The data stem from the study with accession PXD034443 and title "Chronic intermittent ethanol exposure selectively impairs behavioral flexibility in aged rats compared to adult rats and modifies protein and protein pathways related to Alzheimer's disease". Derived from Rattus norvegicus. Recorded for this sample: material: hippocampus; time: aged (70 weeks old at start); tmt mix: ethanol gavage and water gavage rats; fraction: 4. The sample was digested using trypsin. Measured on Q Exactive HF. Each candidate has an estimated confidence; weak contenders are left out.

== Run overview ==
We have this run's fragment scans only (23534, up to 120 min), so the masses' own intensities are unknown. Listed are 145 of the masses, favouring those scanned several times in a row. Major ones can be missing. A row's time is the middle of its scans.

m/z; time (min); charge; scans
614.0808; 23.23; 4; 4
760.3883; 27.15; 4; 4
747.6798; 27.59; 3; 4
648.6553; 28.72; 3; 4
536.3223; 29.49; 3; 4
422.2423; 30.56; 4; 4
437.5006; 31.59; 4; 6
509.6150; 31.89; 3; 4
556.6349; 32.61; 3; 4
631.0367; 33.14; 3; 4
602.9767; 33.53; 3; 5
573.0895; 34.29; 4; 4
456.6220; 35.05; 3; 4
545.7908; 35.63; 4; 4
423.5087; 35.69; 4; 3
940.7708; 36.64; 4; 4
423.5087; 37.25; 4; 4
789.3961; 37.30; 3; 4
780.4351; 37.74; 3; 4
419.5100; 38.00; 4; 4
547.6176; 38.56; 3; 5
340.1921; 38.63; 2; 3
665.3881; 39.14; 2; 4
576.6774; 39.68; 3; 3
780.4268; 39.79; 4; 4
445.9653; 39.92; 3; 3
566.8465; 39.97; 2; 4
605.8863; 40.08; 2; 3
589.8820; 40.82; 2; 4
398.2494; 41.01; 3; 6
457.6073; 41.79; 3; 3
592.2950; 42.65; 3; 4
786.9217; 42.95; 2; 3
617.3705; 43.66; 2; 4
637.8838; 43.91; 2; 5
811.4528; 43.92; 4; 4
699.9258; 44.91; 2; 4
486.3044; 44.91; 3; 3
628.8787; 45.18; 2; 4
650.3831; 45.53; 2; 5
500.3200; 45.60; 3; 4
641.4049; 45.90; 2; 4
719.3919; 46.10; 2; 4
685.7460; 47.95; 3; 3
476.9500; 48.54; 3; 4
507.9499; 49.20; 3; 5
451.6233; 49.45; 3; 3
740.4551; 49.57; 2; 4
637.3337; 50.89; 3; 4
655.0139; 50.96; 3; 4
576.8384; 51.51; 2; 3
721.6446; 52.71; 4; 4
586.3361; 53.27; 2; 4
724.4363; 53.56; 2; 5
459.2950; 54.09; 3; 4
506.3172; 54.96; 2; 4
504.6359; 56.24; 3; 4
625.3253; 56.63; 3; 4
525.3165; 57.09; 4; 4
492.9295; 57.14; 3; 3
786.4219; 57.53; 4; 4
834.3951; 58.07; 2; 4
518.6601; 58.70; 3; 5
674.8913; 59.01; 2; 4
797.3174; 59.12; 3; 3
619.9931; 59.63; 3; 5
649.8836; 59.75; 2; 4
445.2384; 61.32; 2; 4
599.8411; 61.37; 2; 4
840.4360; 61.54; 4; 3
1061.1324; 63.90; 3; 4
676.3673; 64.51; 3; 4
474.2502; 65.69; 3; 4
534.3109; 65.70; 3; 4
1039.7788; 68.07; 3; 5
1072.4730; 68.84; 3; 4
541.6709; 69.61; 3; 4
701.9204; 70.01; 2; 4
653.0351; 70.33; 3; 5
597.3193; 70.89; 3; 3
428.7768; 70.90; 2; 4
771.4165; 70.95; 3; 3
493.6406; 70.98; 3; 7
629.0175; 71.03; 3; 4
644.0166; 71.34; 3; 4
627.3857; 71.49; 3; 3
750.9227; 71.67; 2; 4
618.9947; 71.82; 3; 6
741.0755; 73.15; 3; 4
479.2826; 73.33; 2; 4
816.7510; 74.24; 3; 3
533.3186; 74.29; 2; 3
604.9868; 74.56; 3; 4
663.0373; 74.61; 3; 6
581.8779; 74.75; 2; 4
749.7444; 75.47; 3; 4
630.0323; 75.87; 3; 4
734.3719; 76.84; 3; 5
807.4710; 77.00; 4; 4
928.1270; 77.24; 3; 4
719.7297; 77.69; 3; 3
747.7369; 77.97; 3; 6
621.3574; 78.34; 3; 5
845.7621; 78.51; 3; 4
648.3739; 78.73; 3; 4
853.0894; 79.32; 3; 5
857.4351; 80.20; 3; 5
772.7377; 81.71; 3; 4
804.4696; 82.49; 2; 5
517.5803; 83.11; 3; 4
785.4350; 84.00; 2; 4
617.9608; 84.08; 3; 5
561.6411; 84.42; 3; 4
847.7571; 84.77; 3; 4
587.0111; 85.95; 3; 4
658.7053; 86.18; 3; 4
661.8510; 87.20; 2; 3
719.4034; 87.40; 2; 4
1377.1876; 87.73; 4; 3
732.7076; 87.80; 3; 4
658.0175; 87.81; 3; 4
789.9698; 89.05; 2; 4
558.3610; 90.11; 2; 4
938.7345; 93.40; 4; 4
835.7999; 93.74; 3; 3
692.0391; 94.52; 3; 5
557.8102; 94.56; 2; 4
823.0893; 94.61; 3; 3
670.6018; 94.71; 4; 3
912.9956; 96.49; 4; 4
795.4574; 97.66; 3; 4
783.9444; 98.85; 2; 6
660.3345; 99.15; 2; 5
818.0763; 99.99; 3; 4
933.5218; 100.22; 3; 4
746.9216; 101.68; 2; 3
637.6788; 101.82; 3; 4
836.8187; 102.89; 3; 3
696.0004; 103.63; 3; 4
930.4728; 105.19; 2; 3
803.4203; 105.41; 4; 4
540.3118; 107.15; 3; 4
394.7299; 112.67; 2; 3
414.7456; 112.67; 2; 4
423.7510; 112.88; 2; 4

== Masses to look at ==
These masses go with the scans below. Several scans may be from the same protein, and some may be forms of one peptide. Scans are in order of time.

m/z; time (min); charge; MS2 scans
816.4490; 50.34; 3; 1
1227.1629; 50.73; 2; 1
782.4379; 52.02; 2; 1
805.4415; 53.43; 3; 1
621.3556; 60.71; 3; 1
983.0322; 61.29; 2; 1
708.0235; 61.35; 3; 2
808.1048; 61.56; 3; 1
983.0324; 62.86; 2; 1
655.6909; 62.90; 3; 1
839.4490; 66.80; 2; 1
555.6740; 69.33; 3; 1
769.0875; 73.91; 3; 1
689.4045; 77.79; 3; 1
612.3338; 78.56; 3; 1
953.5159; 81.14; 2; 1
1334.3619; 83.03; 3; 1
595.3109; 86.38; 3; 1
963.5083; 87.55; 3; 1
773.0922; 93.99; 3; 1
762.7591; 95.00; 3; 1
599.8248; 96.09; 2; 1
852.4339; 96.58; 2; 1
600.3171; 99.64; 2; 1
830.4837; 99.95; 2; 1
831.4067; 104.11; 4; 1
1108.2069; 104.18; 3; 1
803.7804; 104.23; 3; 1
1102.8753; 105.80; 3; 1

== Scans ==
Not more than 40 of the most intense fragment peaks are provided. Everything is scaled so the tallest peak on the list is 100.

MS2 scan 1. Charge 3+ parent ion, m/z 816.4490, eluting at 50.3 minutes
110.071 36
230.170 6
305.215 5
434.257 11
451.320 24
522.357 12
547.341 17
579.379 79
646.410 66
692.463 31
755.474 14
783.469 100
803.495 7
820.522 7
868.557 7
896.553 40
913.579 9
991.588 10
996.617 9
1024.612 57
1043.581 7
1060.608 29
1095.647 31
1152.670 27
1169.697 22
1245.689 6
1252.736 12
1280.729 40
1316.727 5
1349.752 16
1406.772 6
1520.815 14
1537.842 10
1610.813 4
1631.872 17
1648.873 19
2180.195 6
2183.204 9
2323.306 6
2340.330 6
Top hit: no peptide assigned

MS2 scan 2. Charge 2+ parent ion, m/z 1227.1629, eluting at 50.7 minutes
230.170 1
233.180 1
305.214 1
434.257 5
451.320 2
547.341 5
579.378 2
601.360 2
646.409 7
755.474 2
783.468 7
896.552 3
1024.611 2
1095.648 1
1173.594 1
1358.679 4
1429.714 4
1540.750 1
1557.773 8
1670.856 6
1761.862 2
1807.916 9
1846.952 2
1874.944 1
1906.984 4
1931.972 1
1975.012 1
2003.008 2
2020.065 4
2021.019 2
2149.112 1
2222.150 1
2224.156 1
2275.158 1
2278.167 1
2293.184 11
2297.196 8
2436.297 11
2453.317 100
Top hit: no reliable match

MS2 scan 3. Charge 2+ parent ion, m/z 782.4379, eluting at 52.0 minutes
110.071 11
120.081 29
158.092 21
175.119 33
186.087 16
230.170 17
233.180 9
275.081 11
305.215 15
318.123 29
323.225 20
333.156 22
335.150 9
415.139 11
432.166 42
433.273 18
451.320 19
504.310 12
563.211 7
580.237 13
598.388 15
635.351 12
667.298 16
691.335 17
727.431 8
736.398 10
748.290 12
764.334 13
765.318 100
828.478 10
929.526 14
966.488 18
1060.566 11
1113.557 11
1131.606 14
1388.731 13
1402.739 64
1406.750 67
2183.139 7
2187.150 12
Top hit: (tmtpro)-QAMTTEFK(tmtpro)
Assignment confidence: very high
Close rivals: -
Matched peaks:
120.081,Imm-F
451.320,y1
433.273,b1
966.488,b6
305.215,cleaved tag
598.388,y2
1131.606,y7
929.526,y5
635.351,b3
504.310,b2
1060.566,y6
1113.557,b7
828.478,y4
736.398,b4
727.431,y3

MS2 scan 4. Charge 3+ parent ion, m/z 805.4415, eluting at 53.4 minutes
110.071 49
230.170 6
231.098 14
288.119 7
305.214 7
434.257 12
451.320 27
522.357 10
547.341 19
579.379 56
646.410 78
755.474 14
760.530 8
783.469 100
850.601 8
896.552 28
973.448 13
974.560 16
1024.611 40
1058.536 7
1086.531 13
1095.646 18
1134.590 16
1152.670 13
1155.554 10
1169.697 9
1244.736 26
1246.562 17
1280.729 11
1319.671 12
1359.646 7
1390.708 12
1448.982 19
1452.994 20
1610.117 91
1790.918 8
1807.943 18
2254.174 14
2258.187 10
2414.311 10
Top hit: (tmtpro)-EIVHIQAGQC(cam)GN(-nh3)QIGAK(tmtpro)
Assignment confidence: very low
Close rivals: (tmtpro)-EIVHLQAGQC(cam)GN(-nh3)QIGAK(tmtpro) (very low); (tmtpro)-EIVHIQAGQC(cam)GNQ(-nh3)IGAK(tmtpro) (very low)
Matched peaks, assuming the first:
783.469,b4
646.410,b3
579.379,y3
110.071,Imm-H
1024.611,b6
896.552,b5
451.320,y1
547.341,b2
1095.646,b7
1134.590,y8
974.560,y7
755.474,a4
1152.670,b8
1319.671,y10
434.257,b1
1390.708,y11
1280.729,b9
522.357,y2
2414.311,parent
305.214,cleaved tag

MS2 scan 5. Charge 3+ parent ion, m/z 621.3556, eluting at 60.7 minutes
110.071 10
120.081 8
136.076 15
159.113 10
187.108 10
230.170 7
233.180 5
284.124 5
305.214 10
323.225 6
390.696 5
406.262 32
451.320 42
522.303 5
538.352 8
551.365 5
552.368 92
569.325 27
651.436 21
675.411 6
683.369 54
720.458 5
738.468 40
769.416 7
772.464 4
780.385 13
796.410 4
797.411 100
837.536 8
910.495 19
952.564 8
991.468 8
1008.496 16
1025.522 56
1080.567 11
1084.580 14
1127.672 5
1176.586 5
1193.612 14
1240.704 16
Top hit: (tmtpro)-TYNNLDVSVTK(tmtpro)
Assignment confidence: very high
Close rivals: -
Matched peaks:
797.411,b4
552.368,y2
1025.522,b6
683.369,b3
451.320,y1
738.468,y4
406.262,b1
569.325,b2
651.436,y3
910.495,b5
1008.496,b6-NH3
136.076,Imm-Y
1193.612,b8-H2O
780.385,b4-NH3
305.214,cleaved tag
159.113,internal VS-CO
187.108,internal VS
952.564,y6
837.536,y5
769.416,a4
720.458,y4-H2O

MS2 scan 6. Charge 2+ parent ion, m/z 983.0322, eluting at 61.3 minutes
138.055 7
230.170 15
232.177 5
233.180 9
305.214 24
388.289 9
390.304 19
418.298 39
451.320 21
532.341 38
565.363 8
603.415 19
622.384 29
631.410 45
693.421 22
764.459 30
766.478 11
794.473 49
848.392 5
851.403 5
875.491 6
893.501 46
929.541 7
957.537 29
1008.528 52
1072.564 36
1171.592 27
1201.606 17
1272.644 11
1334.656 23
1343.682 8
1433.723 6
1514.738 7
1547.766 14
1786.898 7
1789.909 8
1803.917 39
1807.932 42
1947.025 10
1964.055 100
Top hit: (tmtpro)-INVYYN(deam)EAAGNK(tmtpro)
Assignment confidence: very high
Close rivals: -
Matched peaks:
1008.528,y7
794.473,b4
893.501,y6
631.410,b3
418.298,b1
532.341,b2
1072.564,b6
764.459,y5
957.537,b5
622.384,y3
1171.592,y8
305.214,cleaved tag
1334.656,y9
693.421,y4
451.320,y1
603.415,a3
390.304,a1
1201.606,b7
1547.766,y11
1272.644,b8
766.478,a4
565.363,y2
1343.682,b9
929.541,a5
1514.738,b11
1433.723,y10
875.491,y6-H2O

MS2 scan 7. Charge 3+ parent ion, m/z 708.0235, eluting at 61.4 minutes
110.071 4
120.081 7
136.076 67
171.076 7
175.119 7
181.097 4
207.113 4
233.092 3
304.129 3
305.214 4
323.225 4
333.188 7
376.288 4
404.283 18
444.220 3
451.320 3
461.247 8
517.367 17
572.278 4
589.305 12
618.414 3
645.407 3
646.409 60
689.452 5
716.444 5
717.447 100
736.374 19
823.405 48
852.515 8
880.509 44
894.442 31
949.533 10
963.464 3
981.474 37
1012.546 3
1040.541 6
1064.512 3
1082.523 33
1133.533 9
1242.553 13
Top hit: (tmtpro)-VIEAYC(cam)TSASFQQGTR
Assignment confidence: very high
Close rivals: -
Matched peaks:
717.447,b4
136.076,Imm-Y
646.409,b3
823.405,y7
880.509,b5
981.474,y9
1082.523,y10
894.442,y8
736.374,y6
404.283,b1
517.367,b2
1242.553,y11
589.305,y5
461.247,y4
852.515,a5
333.188,y3
175.119,y1
120.081,Imm-F
1040.541,b6
689.452,a4
376.288,a1
305.214,cleaved tag
572.278,y5-NH3
963.464,y9-H2O
444.220,y4-NH3
1012.546,a6
1064.512,y10-H2O
618.414,a3

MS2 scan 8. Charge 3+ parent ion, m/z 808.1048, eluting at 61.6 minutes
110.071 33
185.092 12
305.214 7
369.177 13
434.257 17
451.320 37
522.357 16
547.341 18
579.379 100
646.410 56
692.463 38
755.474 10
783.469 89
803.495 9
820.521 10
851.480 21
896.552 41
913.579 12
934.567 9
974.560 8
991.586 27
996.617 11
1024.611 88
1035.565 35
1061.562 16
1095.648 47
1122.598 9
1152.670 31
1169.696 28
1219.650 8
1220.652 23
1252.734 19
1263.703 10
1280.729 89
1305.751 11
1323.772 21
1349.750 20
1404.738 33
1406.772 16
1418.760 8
Top hit: (tmtpro)-EIVHIQAGQC(triox)GNQIGAK(tmtpro)
Assignment confidence: low
Close rivals: (tmtpro)-EIVHLQAGQC(triox)GNQIGAK(tmtpro) (low)
I/L variants: identical fragment masses.
Matched peaks, assuming the first:
579.379,y3
783.469,b4
1280.729,b9
1024.611,b6
646.410,b3
1095.648,b7
896.552,b5
692.463,y4
451.320,y1
110.071,Imm-H
1152.670,b8
991.586,y7
1252.734,a9
547.341,b2
434.257,b1
522.357,y2
996.617,a6
820.521,y5
755.474,a4
1263.703,b9-NH3
803.495,y5-NH3
934.567,y6
974.560,y7-NH3
305.214,cleaved tag

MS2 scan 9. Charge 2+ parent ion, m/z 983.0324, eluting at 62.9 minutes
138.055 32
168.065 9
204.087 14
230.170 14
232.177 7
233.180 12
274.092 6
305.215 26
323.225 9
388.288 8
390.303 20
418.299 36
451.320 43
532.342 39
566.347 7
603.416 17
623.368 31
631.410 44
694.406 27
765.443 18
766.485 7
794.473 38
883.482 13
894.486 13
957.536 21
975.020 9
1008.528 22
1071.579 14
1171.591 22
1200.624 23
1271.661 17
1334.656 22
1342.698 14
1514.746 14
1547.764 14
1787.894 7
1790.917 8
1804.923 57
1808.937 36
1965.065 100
Same precursor as scan 6, but 2 min later. A modification may sit on another residue here, which would move the fragments between the two sites. Recurring here: that scan's b4, b5, b11, y1, y7, y8, y9 and y11.
Top hit: (tmtpro)-INVYYNEAAGN(deam)K(tmtpro)
Assignment confidence: very high
Close rivals: -
Matched peaks:
1965.065,parent
631.410,b3
451.320,y1
532.342,b2
794.473,b4
418.299,b1
623.368,y3
694.406,y4
305.215,cleaved tag
1200.624,b7
1334.656,y9
1008.528,y7
1171.591,y8
957.536,b5
390.303,a1
765.443,y5
1271.661,b8
603.416,a3
1514.746,b11
1071.579,b6
1342.698,b9
1547.764,y11
894.486,y6
566.347,y2

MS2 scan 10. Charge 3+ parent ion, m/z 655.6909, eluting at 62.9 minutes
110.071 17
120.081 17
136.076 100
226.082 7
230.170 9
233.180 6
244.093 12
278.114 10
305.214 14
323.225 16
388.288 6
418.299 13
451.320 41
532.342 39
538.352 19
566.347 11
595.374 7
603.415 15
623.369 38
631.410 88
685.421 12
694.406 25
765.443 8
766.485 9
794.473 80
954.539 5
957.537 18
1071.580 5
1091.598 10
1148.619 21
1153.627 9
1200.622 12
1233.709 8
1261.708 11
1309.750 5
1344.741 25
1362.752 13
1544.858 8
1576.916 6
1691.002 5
The same neutral mass as scan 9, in a different charge state and at about the same time. The peaks in common include scan 9's b5, b6, b7, y1, y2, y3, y4 and y5.
Top hit: (tmtpro)-INVYYNEAAGN(deam)K(tmtpro)
Assignment confidence: very high
Close rivals: -
Matched peaks:
136.076,Imm-Y
631.410,b3
794.473,b4
451.320,y1
532.342,b2
623.369,y3
694.406,y4
957.537,b5
603.415,a3
305.214,cleaved tag
418.299,b1
244.093,internal NE
1200.622,b7
566.347,y2
278.114,internal YN
765.443,y5
226.082,internal NE-H2O
1071.580,b6

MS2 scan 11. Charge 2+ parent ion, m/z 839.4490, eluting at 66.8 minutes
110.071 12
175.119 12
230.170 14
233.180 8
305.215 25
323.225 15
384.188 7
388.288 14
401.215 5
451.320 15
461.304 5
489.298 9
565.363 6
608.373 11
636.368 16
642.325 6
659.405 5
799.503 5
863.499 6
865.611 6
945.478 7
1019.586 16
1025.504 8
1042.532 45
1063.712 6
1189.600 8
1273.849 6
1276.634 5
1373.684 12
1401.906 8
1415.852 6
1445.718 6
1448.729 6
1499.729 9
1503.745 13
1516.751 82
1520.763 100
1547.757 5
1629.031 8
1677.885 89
Top hit: (tmtpro)-PSFPPNYGLPER
Assignment confidence: very high
Close rivals: -
Matched peaks:
1677.885,parent
1042.532,y9
305.215,cleaved tag
636.368,b3
175.119,y1
608.373,a3
489.298,b2
1189.600,y10
1025.504,y9-NH3
384.188,y3-NH3
945.478,y8
642.325,internal PPNYGL
461.304,a2
1276.634,y11
401.215,y3

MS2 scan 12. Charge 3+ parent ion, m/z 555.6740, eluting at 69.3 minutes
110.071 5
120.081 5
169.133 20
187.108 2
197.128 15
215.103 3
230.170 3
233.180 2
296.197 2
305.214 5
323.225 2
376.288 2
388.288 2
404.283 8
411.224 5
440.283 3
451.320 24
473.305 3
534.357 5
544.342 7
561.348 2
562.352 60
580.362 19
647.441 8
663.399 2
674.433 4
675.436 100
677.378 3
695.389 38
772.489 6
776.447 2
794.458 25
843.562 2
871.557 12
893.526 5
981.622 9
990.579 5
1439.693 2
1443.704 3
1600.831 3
Top hit: (tmtpro)-VSALPVVDEK(tmtpro)
Assignment confidence: very high
Close rivals: -
Matched peaks:
675.436,b4
562.352,b3
695.389,y3
794.458,y4
451.320,y1
169.133,internal PV-CO
580.362,y2
197.128,internal PV
871.557,b6
404.283,b1
647.441,a4
544.342,b3-H2O
772.489,b5
534.357,a3
305.214,cleaved tag
411.224,internal PVVD
990.579,y6
893.526,y5
473.305,b2-H2O
215.103,internal VD
677.378,y3-H2O
843.562,a6
296.197,internal PVV
376.288,a1
776.447,y4-H2O
187.108,internal VD-CO

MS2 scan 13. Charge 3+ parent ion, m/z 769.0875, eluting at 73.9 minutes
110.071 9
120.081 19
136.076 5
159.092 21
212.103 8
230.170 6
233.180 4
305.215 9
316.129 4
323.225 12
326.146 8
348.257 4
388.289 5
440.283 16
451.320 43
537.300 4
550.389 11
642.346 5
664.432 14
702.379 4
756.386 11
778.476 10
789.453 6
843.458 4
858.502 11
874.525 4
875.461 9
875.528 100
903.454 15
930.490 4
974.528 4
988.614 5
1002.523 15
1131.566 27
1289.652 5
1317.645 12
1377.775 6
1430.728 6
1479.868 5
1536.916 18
Top hit: (tmtpro)-NSSYFVEWIPNNVK(tmtpro)
Assignment confidence: very high
Close rivals: -
Matched peaks:
875.528,y5
451.320,y1
1131.566,b7
159.092,Imm-W
120.081,Imm-F
903.454,b5
1002.523,b6
664.432,y3
1317.645,b8
858.502,y5-NH3
756.386,b4
550.389,y2
778.476,y4
875.461,a5
305.215,cleaved tag
326.146,internal PNN
212.103,internal PN
1430.728,b9
1289.652,a8
988.614,y6
136.076,Imm-Y
974.528,a6
316.129,internal EW

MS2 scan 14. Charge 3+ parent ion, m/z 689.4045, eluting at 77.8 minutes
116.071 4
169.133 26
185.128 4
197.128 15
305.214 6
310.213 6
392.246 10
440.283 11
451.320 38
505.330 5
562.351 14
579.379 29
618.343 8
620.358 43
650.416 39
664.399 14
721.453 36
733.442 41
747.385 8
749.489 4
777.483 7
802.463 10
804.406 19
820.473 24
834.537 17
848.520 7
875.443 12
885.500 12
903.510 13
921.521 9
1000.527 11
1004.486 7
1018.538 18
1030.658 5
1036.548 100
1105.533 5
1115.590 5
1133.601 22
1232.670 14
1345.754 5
Top hit: (tmtpro)-SLDLSTDPVLAAQK(tmtpro)
Assignment confidence: very high
Close rivals: -
Matched peaks:
1036.548,b7
620.358,b3
733.442,b4
650.416,y3
451.320,y1
721.453,y4
579.379,y2
169.133,internal PV-CO
820.473,b5
1133.601,b8
1018.538,b7-H2O
834.537,y5
197.128,internal PV
1232.670,b9
562.351,y2-NH3
903.510,b6-H2O
802.463,b5-H2O
392.246,b1
921.521,b6
310.213,internal PVL
305.214,cleaved tag
1115.590,b8-H2O
1345.754,b10
505.330,b2
1030.658,y7
185.128,internal LA

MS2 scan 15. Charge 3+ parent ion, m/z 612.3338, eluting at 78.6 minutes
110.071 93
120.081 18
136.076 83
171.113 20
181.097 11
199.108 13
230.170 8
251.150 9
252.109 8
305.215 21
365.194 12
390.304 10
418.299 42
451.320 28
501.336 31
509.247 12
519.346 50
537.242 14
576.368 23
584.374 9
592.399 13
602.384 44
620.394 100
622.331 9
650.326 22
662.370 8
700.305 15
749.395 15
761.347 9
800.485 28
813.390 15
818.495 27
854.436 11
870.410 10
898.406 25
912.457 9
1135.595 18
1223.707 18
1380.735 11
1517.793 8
Top hit: (tmtpro)-LTTPTYGDLNHLVS
Assignment confidence: very high
Close rivals: -
Matched peaks:
620.394,b3
110.071,Imm-H
136.076,Imm-Y
519.346,b2
602.384,b3-H2O
418.299,b1
501.336,b2-H2O
800.485,b5-H2O
818.495,b5
305.215,cleaved tag
171.113,internal TP-CO
1135.595,b8-H2O
592.399,a3
199.108,internal TP
365.194,internal LNH
854.436,y8
181.097,internal TP-H2O
1380.735,b10
390.304,a1
251.150,internal HL
1517.793,b11
252.109,internal NH

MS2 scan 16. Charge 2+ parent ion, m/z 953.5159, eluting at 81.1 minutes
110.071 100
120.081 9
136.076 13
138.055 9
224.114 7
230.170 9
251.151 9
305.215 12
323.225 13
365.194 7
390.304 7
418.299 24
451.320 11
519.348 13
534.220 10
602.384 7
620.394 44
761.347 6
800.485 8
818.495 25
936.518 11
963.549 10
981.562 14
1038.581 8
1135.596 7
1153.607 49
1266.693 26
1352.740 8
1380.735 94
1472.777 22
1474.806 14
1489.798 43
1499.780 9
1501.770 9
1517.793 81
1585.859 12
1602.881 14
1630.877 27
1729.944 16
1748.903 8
Relative to scan 15, the neutral mass is about 71.04 Da heavier. Recurring here: scan 15's b1, b2, b3, b5, b10 and b11.
Top hit: (tmtpro)-LTTPTYGDLNHLVSA
Assignment confidence: very high
Close rivals: -
Matched peaks:
110.071,Imm-H
1380.735,b10
1517.793,b11
1153.607,b8
620.394,b3
1489.798,a11
1630.877,b12
1266.693,b9
818.495,b5
418.299,b1
1729.944,b13
1602.881,a12
981.562,b6
519.348,b2
136.076,Imm-Y
305.215,cleaved tag
534.220,internal PTYGD
963.549,b6-H2O
1499.780,b11-H2O
251.151,internal HL
1352.740,a10
800.485,b5-H2O
1038.581,b7
365.194,internal LNH
390.304,a1
1135.596,b8-H2O
602.384,b3-H2O

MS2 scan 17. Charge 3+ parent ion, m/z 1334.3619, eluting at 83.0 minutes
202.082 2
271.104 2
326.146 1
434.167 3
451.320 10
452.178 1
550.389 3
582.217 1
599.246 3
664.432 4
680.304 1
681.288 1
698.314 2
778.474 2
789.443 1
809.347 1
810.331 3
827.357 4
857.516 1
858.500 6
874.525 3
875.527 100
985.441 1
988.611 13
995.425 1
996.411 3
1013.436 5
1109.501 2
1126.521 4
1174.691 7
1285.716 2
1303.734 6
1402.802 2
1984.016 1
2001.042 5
Top hit: (tmtpro)-EVDEQM(ox)LSVQSK(tmtpro)N(deam)SSYFVEWIPNNVK(tmtpro) as its M+1 isotope
Assignment confidence: very low
Close rivals: (tmtpro)-EVDEQM(ox)LSVQ(deam)SK(tmtpro)NSSYFVEWIPNNVK(tmtpro) as its M+1 isotope (very low); (tmtpro)-EVDEQ(deam)M(ox)LSVQSK(tmtpro)NSSYFVEWIPNNVK(tmtpro) as its M+1 isotope (very low); (tmtpro)-EVDEQM(ox)LSVQSK(tmtpro)NSSYFVEWIPNNVK(tmtpro) as its M+2 isotope (very low)
Deamidation and a 13C precursor both add about 1 Da.
Matched peaks, assuming the first:
875.527,y5
988.611,y6
451.320,y1
1174.691,y7
1303.734,y8
858.500,y5-NH3
664.432,y3
550.389,y2
778.474,y4
1402.802,y9
1285.716,y8-H2O
1984.016,y14-H2O
326.146,internal PNN

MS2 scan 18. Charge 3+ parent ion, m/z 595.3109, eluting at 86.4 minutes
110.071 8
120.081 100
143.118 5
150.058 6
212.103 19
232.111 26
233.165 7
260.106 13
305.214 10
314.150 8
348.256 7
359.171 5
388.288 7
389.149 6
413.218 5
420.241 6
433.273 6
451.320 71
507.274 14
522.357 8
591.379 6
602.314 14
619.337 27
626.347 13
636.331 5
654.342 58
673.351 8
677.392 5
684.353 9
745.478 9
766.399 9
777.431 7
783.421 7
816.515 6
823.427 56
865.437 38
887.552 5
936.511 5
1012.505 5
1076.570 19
Top hit: (tmtpro)-DSFPNFVAC(triox)K(tmtpro)
Assignment confidence: high
Close rivals: -
Matched peaks:
120.081,Imm-F
451.320,y1
654.342,b3
865.437,b5
212.103,internal PN
602.314,y2
507.274,b2
626.347,a3
305.214,cleaved tag
673.351,y3
420.241,b1
1012.505,b6
359.171,internal FPN
636.331,b3-H2O

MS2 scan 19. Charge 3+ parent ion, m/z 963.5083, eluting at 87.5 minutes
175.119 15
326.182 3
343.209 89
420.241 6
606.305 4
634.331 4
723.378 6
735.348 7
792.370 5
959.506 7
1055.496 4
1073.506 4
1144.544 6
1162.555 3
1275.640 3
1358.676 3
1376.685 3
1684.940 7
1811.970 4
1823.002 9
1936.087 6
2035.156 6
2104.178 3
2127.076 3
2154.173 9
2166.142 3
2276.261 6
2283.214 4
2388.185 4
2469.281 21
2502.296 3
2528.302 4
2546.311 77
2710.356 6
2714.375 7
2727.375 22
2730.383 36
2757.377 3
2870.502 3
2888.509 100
Top hit: (tmtpro)-DGEEGPTTALTFLYLPRPPADPAR
Assignment confidence: high
Close rivals: -
Matched peaks:
2888.509,parent
343.209,y3
2546.311,b21
2469.281,y23
175.119,y1
2154.173,y20
735.348,b4
959.506,y9-NH3
420.241,b1
1144.544,b9-H2O
723.378,y7
792.370,b5
606.305,b3
2283.214,y21
2528.302,b21-H2O
1073.506,b8-H2O
634.331,internal PRPPAD
1376.685,b11
1275.640,b10
1162.555,b9
2166.142,b17
326.182,y3-NH3
1358.676,b11-H2O

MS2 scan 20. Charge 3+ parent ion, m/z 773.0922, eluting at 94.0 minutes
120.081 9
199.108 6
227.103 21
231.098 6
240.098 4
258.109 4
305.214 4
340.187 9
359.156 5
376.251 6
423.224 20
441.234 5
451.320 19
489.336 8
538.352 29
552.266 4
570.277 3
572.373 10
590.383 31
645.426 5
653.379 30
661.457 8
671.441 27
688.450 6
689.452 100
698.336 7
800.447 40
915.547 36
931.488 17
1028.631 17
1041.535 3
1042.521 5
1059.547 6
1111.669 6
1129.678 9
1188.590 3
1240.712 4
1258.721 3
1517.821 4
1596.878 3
Top hit: (tmtpro)-ALTVPELTQ(deam)QMFDSK(tmtpro)
Assignment confidence: very high
Close rivals: -
Matched peaks:
689.452,b4
800.447,y4
915.547,b6
590.383,b3
653.379,y3
538.352,y2
671.441,b4-H2O
227.103,internal PE
451.320,y1
931.488,y5
1028.631,b7
572.373,b3-H2O
340.187,internal PEL
1129.678,b8
120.081,Imm-F
489.336,b2
661.457,a4
698.336,internal PELTQ(deam)Q
376.251,b1
1111.669,b8-H2O
231.098,internal TQ(deam)
199.108,internal PE-CO
1059.547,y6
441.234,internal PELT
359.156,internal TQ(deam)Q
1042.521,y6-NH3
1240.712,b9-H2O
1517.821,b11
305.214,cleaved tag
258.109,internal Q(deam)Q
1258.721,b9
1041.535,y6-H2O
570.277,internal PELTQ(deam)
1188.590,y7

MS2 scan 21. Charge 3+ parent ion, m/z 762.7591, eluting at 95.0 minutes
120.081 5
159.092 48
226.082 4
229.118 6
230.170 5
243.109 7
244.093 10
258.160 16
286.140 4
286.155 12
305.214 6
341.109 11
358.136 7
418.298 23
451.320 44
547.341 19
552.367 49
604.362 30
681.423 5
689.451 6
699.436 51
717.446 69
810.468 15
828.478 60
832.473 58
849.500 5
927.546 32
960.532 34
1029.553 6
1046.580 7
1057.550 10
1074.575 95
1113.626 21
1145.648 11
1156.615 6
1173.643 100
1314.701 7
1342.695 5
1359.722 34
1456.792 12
Top hit: (tmtpro)-IEGLDQNVWVEFTK(tmtpro)
Assignment confidence: very high
Close rivals: -
Matched peaks:
1173.643,b8
1074.575,b7
717.446,b4
828.478,y4
832.473,b5
699.436,y3
552.367,y2
159.092,Imm-W
451.320,y1
960.532,b6
1359.722,b9
927.546,y5
604.362,b3
418.298,b1
1113.626,y6
547.341,b2
258.160,internal VW-CO
810.468,y4-H2O
286.155,internal VW
1145.648,a8
244.093,internal DQ
1057.550,b7-NH3
1046.580,a7
243.109,internal QN
358.136,internal DQN
689.451,a4
229.118,internal LD
1156.615,b8-NH3
305.214,cleaved tag
120.081,Imm-F
681.423,y3-H2O
1342.695,b9-NH3
286.140,internal GLD

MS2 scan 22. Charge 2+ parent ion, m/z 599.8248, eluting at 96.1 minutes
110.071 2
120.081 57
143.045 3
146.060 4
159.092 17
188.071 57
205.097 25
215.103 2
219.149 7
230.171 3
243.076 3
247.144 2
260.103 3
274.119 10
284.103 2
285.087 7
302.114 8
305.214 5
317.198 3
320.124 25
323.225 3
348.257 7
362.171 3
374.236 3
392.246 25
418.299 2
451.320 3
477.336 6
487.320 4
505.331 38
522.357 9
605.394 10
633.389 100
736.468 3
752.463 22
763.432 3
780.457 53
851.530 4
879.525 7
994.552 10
Top hit: (tmtpro)-SIQFVDW
Assignment confidence: very high
Close rivals: -
Matched peaks:
633.389,b3
120.081,Imm-F
780.457,b4
505.331,b2
392.246,b1
320.124,y2
205.097,y1
752.463,a4
159.092,Imm-W
994.552,b6
605.394,a3
302.114,y2-H2O
879.525,b5
219.149,internal FV-CO
477.336,a2
305.214,cleaved tag
487.320,b2-H2O
851.530,a5
763.432,b4-NH3
362.171,internal FVD
215.103,internal VD
247.144,internal FV

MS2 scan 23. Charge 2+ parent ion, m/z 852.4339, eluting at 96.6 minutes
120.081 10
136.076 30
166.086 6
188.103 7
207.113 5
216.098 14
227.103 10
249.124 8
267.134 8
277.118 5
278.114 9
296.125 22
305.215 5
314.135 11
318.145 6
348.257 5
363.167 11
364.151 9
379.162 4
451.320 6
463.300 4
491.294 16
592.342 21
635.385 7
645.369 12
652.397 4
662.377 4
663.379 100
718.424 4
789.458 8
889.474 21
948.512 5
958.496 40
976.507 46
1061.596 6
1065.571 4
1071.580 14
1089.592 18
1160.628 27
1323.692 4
Top hit: (tmtpro)-WTAPESLAYNTF
Assignment confidence: very high
Close rivals: -
Matched peaks:
663.379,b3
976.507,b6
958.496,b6-H2O
136.076,Imm-Y
1160.628,b8
296.125,internal PES-H2O
592.342,b2
889.474,b5
1089.592,b7
491.294,b1
216.098,internal NT
1071.580,b7-H2O
645.369,b3-H2O
314.135,internal PES
363.167,y3-H2O
227.103,internal PE
120.081,Imm-F
364.151,y3-NH3
278.114,internal YN
249.124,y2-H2O
267.134,y2
188.103,internal NT-CO
635.385,a3
166.086,y1
1061.596,a7
305.215,cleaved tag
948.512,a6
463.300,a1
379.162,internal YNT
1323.692,b9

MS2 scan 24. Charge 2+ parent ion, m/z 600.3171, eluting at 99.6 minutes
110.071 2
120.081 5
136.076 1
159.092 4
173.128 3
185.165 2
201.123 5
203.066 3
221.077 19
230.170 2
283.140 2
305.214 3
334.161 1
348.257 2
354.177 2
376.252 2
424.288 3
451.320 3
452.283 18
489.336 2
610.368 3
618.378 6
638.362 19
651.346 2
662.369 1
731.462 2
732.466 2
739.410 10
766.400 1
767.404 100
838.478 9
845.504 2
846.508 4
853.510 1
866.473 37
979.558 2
Top hit: (tmtpro)-FWEVISD
Assignment confidence: high
Close rivals: -
Matched peaks:
767.404,b3
866.473,b4
638.362,b2
221.077,y2
452.283,b1
739.410,a3
838.478,a4
120.081,Imm-F
201.123,internal IS
159.092,Imm-W
203.066,y2-H2O
305.214,cleaved tag
610.368,a2
173.128,internal IS-CO
424.288,a1
979.558,b5
334.161,y3

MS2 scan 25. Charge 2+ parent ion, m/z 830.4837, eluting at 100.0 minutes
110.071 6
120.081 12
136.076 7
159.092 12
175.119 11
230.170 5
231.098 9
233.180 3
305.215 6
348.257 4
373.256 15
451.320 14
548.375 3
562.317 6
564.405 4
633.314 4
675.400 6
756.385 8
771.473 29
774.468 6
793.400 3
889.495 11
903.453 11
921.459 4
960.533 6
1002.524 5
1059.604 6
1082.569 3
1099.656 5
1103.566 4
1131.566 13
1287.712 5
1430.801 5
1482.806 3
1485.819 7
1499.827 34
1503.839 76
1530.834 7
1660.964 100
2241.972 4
Top hit: (tmtpro)-GAELVDAVLDVVR
Assignment confidence: very high
Close rivals: -
Matched peaks:
771.473,y7
373.256,y3
889.495,b6
175.119,y1
1059.604,b8
774.468,b5
562.317,b3
675.400,b4
960.533,b7
305.215,cleaved tag
1287.712,b10

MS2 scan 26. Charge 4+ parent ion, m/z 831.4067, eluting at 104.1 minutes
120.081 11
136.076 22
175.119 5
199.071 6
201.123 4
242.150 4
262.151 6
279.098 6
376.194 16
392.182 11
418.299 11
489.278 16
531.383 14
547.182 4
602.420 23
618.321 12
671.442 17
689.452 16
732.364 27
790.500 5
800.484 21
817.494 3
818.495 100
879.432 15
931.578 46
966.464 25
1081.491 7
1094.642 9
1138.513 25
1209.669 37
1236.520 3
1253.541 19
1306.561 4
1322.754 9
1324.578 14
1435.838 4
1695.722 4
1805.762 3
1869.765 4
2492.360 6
Top hit: (tmtpro)-LLASEIYDILQSSNM(ox)ADGDSFNEINSR
Assignment confidence: very high
Close rivals: -
Matched peaks:
818.495,b5
931.578,b6
1209.669,b8
732.364,y6
966.464,y8
1138.513,y10
602.420,b3
136.076,Imm-Y
800.484,b5-H2O
1253.541,y11
671.442,b4-H2O
376.194,y3
489.278,y4
689.452,b4
879.432,y7
1324.578,y12
531.383,b2
618.321,y5
392.182,internal IYD
120.081,Imm-F
418.299,b1
1094.642,b7
1322.754,b9
1081.491,y9
279.098,internal YD
262.151,y2
790.500,a5
175.119,y1
1306.561,y12-H2O
242.150,internal LQ
1435.838,b10
1869.765,y17-H2O
1695.722,y16-CH4SO
1236.520,y11-NH3

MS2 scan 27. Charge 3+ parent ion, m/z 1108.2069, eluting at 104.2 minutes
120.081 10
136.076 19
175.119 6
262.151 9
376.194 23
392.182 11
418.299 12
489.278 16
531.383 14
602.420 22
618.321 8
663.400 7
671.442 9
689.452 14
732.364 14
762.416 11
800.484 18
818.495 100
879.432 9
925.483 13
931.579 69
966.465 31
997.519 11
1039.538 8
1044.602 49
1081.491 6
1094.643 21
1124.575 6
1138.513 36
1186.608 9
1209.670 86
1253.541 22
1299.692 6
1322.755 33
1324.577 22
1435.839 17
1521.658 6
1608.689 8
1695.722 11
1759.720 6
Same neutral mass as scan 26, in a different charge state and at about the same time. The peaks in common include scan 26's y5, y6, y7, y8, y9, y10, y11 and y12.
Top hit: (tmtpro)-LLASEIYDILQSSNM(ox)ADGDSFNEINSR
Assignment confidence: very high
Close rivals: -
Matched peaks:
818.495,b5
1209.670,b8
931.579,b6
1138.513,y10
1322.755,b9
966.465,y8
376.194,y3
602.420,b3
1324.577,y12
1253.541,y11
1094.643,b7
136.076,Imm-Y
800.484,b5-H2O
1435.839,b10
489.278,y4
732.364,y6
689.452,b4
531.383,b2
418.299,b1
1695.722,y16-CH4SO
392.182,internal IYD
120.081,Imm-F
879.432,y7
262.151,y2
671.442,b4-H2O
618.321,y5
1608.689,y15-CH4SO
175.119,y1
1081.491,y9
1759.720,y16
1521.658,y14-CH4SO
Probable second peptide in the scan: (tmtpro)-FYFYAQTSVGSGSQITEEAITTVDEAGILPPDVGAGK(tmtpro), 4+, precursor 1107.57. Ions: b3 762.416, b4 925.483, y8 1044.602, b6 1124.575

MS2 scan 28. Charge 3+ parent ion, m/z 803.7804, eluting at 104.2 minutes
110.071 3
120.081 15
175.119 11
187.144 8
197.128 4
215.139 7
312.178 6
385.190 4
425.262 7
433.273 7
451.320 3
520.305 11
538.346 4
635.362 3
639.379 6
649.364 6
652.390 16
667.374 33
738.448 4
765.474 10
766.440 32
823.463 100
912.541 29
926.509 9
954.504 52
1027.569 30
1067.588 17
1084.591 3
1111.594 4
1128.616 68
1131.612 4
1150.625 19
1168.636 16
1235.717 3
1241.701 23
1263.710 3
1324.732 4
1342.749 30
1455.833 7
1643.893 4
Top hit: (tmtpro)-QSFVGMLTITDFINILHR
Assignment confidence: very high
Close rivals: -
Matched peaks:
823.463,b5
1128.616,y9
954.504,b6
667.374,b3
766.440,b4
1342.749,y11
1027.569,y8
912.541,y7
1241.701,y10
1150.625,b8-H2O
1067.588,b7
652.390,y5
1168.636,b8
120.081,Imm-F
175.119,y1
520.305,b2
765.474,y6
926.509,a6
187.144,internal LT-CO
425.262,y3
1455.833,y12
215.139,internal LT
433.273,b1
312.178,y2
639.379,a3
649.364,b3-H2O
1111.594,y9-NH3
738.448,a4
538.346,y4
1324.732,y11-H2O
197.128,internal LT-H2O
1643.893,y14
1263.710,b9-H2O
110.071,Imm-H
635.362,y5-NH3

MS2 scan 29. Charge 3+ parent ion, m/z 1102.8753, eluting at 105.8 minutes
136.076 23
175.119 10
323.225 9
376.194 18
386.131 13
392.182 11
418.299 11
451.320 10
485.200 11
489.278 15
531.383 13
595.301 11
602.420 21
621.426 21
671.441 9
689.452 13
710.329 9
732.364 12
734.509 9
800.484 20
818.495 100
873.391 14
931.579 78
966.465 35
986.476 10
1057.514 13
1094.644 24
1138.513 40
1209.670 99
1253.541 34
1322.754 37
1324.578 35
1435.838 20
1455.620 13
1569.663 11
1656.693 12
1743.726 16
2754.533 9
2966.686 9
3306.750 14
Relative to scan 26, the neutral mass is about 15.99 Da lighter. Recurring here: that scan's y1, y3, y4, y6, y8, y10, y11 and y12.
Top hit: (tmtpro)-LLASEIYDILQSSNMADGDSFNEINSR
Assignment confidence: very high
Close rivals: -
Matched peaks:
818.495,b5
1209.670,b8
931.579,b6
1138.513,y10
1322.754,b9
1324.578,y12
966.465,y8
1253.541,y11
1094.644,b7
136.076,Imm-Y
602.420,b3
800.484,b5-H2O
1435.838,b10
376.194,y3
1743.726,y16
489.278,y4
689.452,b4
1455.620,y13
531.383,b2
1656.693,y15
732.364,y6
418.299,b1
392.182,internal IYD
1569.663,y14
175.119,y1
671.441,b4-H2O

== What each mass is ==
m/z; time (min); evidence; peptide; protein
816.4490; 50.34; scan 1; not assigned; -
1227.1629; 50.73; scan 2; not assigned; -
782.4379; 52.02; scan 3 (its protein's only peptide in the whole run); (tmtpro)-QAMTTEFK(tmtpro); Shmt1 (rests on one peptide)
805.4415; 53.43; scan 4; (tmtpro)-EIVHIQAGQC(cam)GN(-nh3)QIGAK(tmtpro) (only a guess); Tubb2a (or a close relative), if the peptide is right
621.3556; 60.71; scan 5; (tmtpro)-TYNNLDVSVTK(tmtpro); Prkag1
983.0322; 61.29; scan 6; (tmtpro)-INVYYN(deam)EAAGNK(tmtpro); Tubb2a
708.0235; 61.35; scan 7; (tmtpro)-VIEAYC(cam)TSASFQQGTR; Arhgef6
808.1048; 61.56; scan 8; (tmtpro)-EIVHIQAGQC(triox)GNQIGAK(tmtpro) (I or L uncertain); Tubb2a (or a close relative)
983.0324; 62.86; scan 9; (tmtpro)-INVYYNEAAGN(deam)K(tmtpro); Tubb2a
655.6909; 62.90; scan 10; (tmtpro)-INVYYNEAAGN(deam)K(tmtpro); Tubb2a
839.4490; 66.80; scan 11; (tmtpro)-PSFPPNYGLPER; Ndufb7
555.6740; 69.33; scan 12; (tmtpro)-VSALPVVDEK(tmtpro); Prkag1
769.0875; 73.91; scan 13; (tmtpro)-NSSYFVEWIPNNVK(tmtpro); Tubb2a (or a close relative)
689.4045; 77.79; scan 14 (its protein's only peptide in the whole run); (tmtpro)-SLDLSTDPVLAAQK(tmtpro); Agt (rests on one peptide)
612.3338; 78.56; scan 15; (tmtpro)-LTTPTYGDLNHLVS; Tubb2a (or a close relative)
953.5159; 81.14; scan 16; (tmtpro)-LTTPTYGDLNHLVSA; Tubb2a (or a close relative)
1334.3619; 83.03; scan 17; (tmtpro)-EVDEQM(ox)LSVQSK(tmtpro)N(deam)SSYFVEWIPNNVK(tmtpro) as its M+1 isotope (uncertain); a variant or close relative of Tubb2a
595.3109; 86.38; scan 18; (tmtpro)-DSFPNFVAC(triox)K(tmtpro); Ndufb7
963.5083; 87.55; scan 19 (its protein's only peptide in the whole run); (tmtpro)-DGEEGPTTALTFLYLPRPPADPAR; Slc12a9 (rests on one peptide)
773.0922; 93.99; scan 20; (tmtpro)-ALTVPELTQ(deam)QMFDSK(tmtpro); Tubb2a (or a close relative)
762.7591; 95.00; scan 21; (tmtpro)-IEGLDQNVWVEFTK(tmtpro); Kyat3
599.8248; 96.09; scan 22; (tmtpro)-SIQFVDW; Tuba1b (or a close relative)
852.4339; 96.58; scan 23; (tmtpro)-WTAPESLAYNTF; Abl2
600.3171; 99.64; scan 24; (tmtpro)-FWEVISD; Tubb2a (or a close relative)
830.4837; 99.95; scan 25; (tmtpro)-GAELVDAVLDVVR; a variant or close relative of Tubb2a
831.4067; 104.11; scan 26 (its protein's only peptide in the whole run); (tmtpro)-LLASEIYDILQSSNM(ox)ADGDSFNEINSR; Armc1 (rests on one peptide)
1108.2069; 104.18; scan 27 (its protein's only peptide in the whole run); (tmtpro)-LLASEIYDILQSSNM(ox)ADGDSFNEINSR; Armc1 (rests on one peptide)
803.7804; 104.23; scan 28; (tmtpro)-QSFVGMLTITDFINILHR; Prkag1
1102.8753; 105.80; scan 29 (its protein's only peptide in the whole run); (tmtpro)-LLASEIYDILQSSNMADGDSFNEINSR; Armc1 (rests on one peptide)

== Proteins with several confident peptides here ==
- Scans 5, 12 and 28: 3 peptides of 5'-AMP-activated protein kinase subunit gamma-1 (Prkag1, P80385). These scans cover residues 79-96, 224-233 and 253-263 of its 330 residues.
- Scans 6, 8, 9, 10, 13, 15, 16, 17, 20, 24 and 25: 9 peptides of Tubulin beta-2A chain (Tubb2a, P85108) or of its close relatives. Scan 4 may belong here too.
- Scans 11 and 18: 2 peptides of NADH dehydrogenase [ubiquinone] 1 beta subcomplex subunit 7 (Ndufb7, D3ZLT1). These scans cover residues 23-34 and 72-81 of its 137 residues.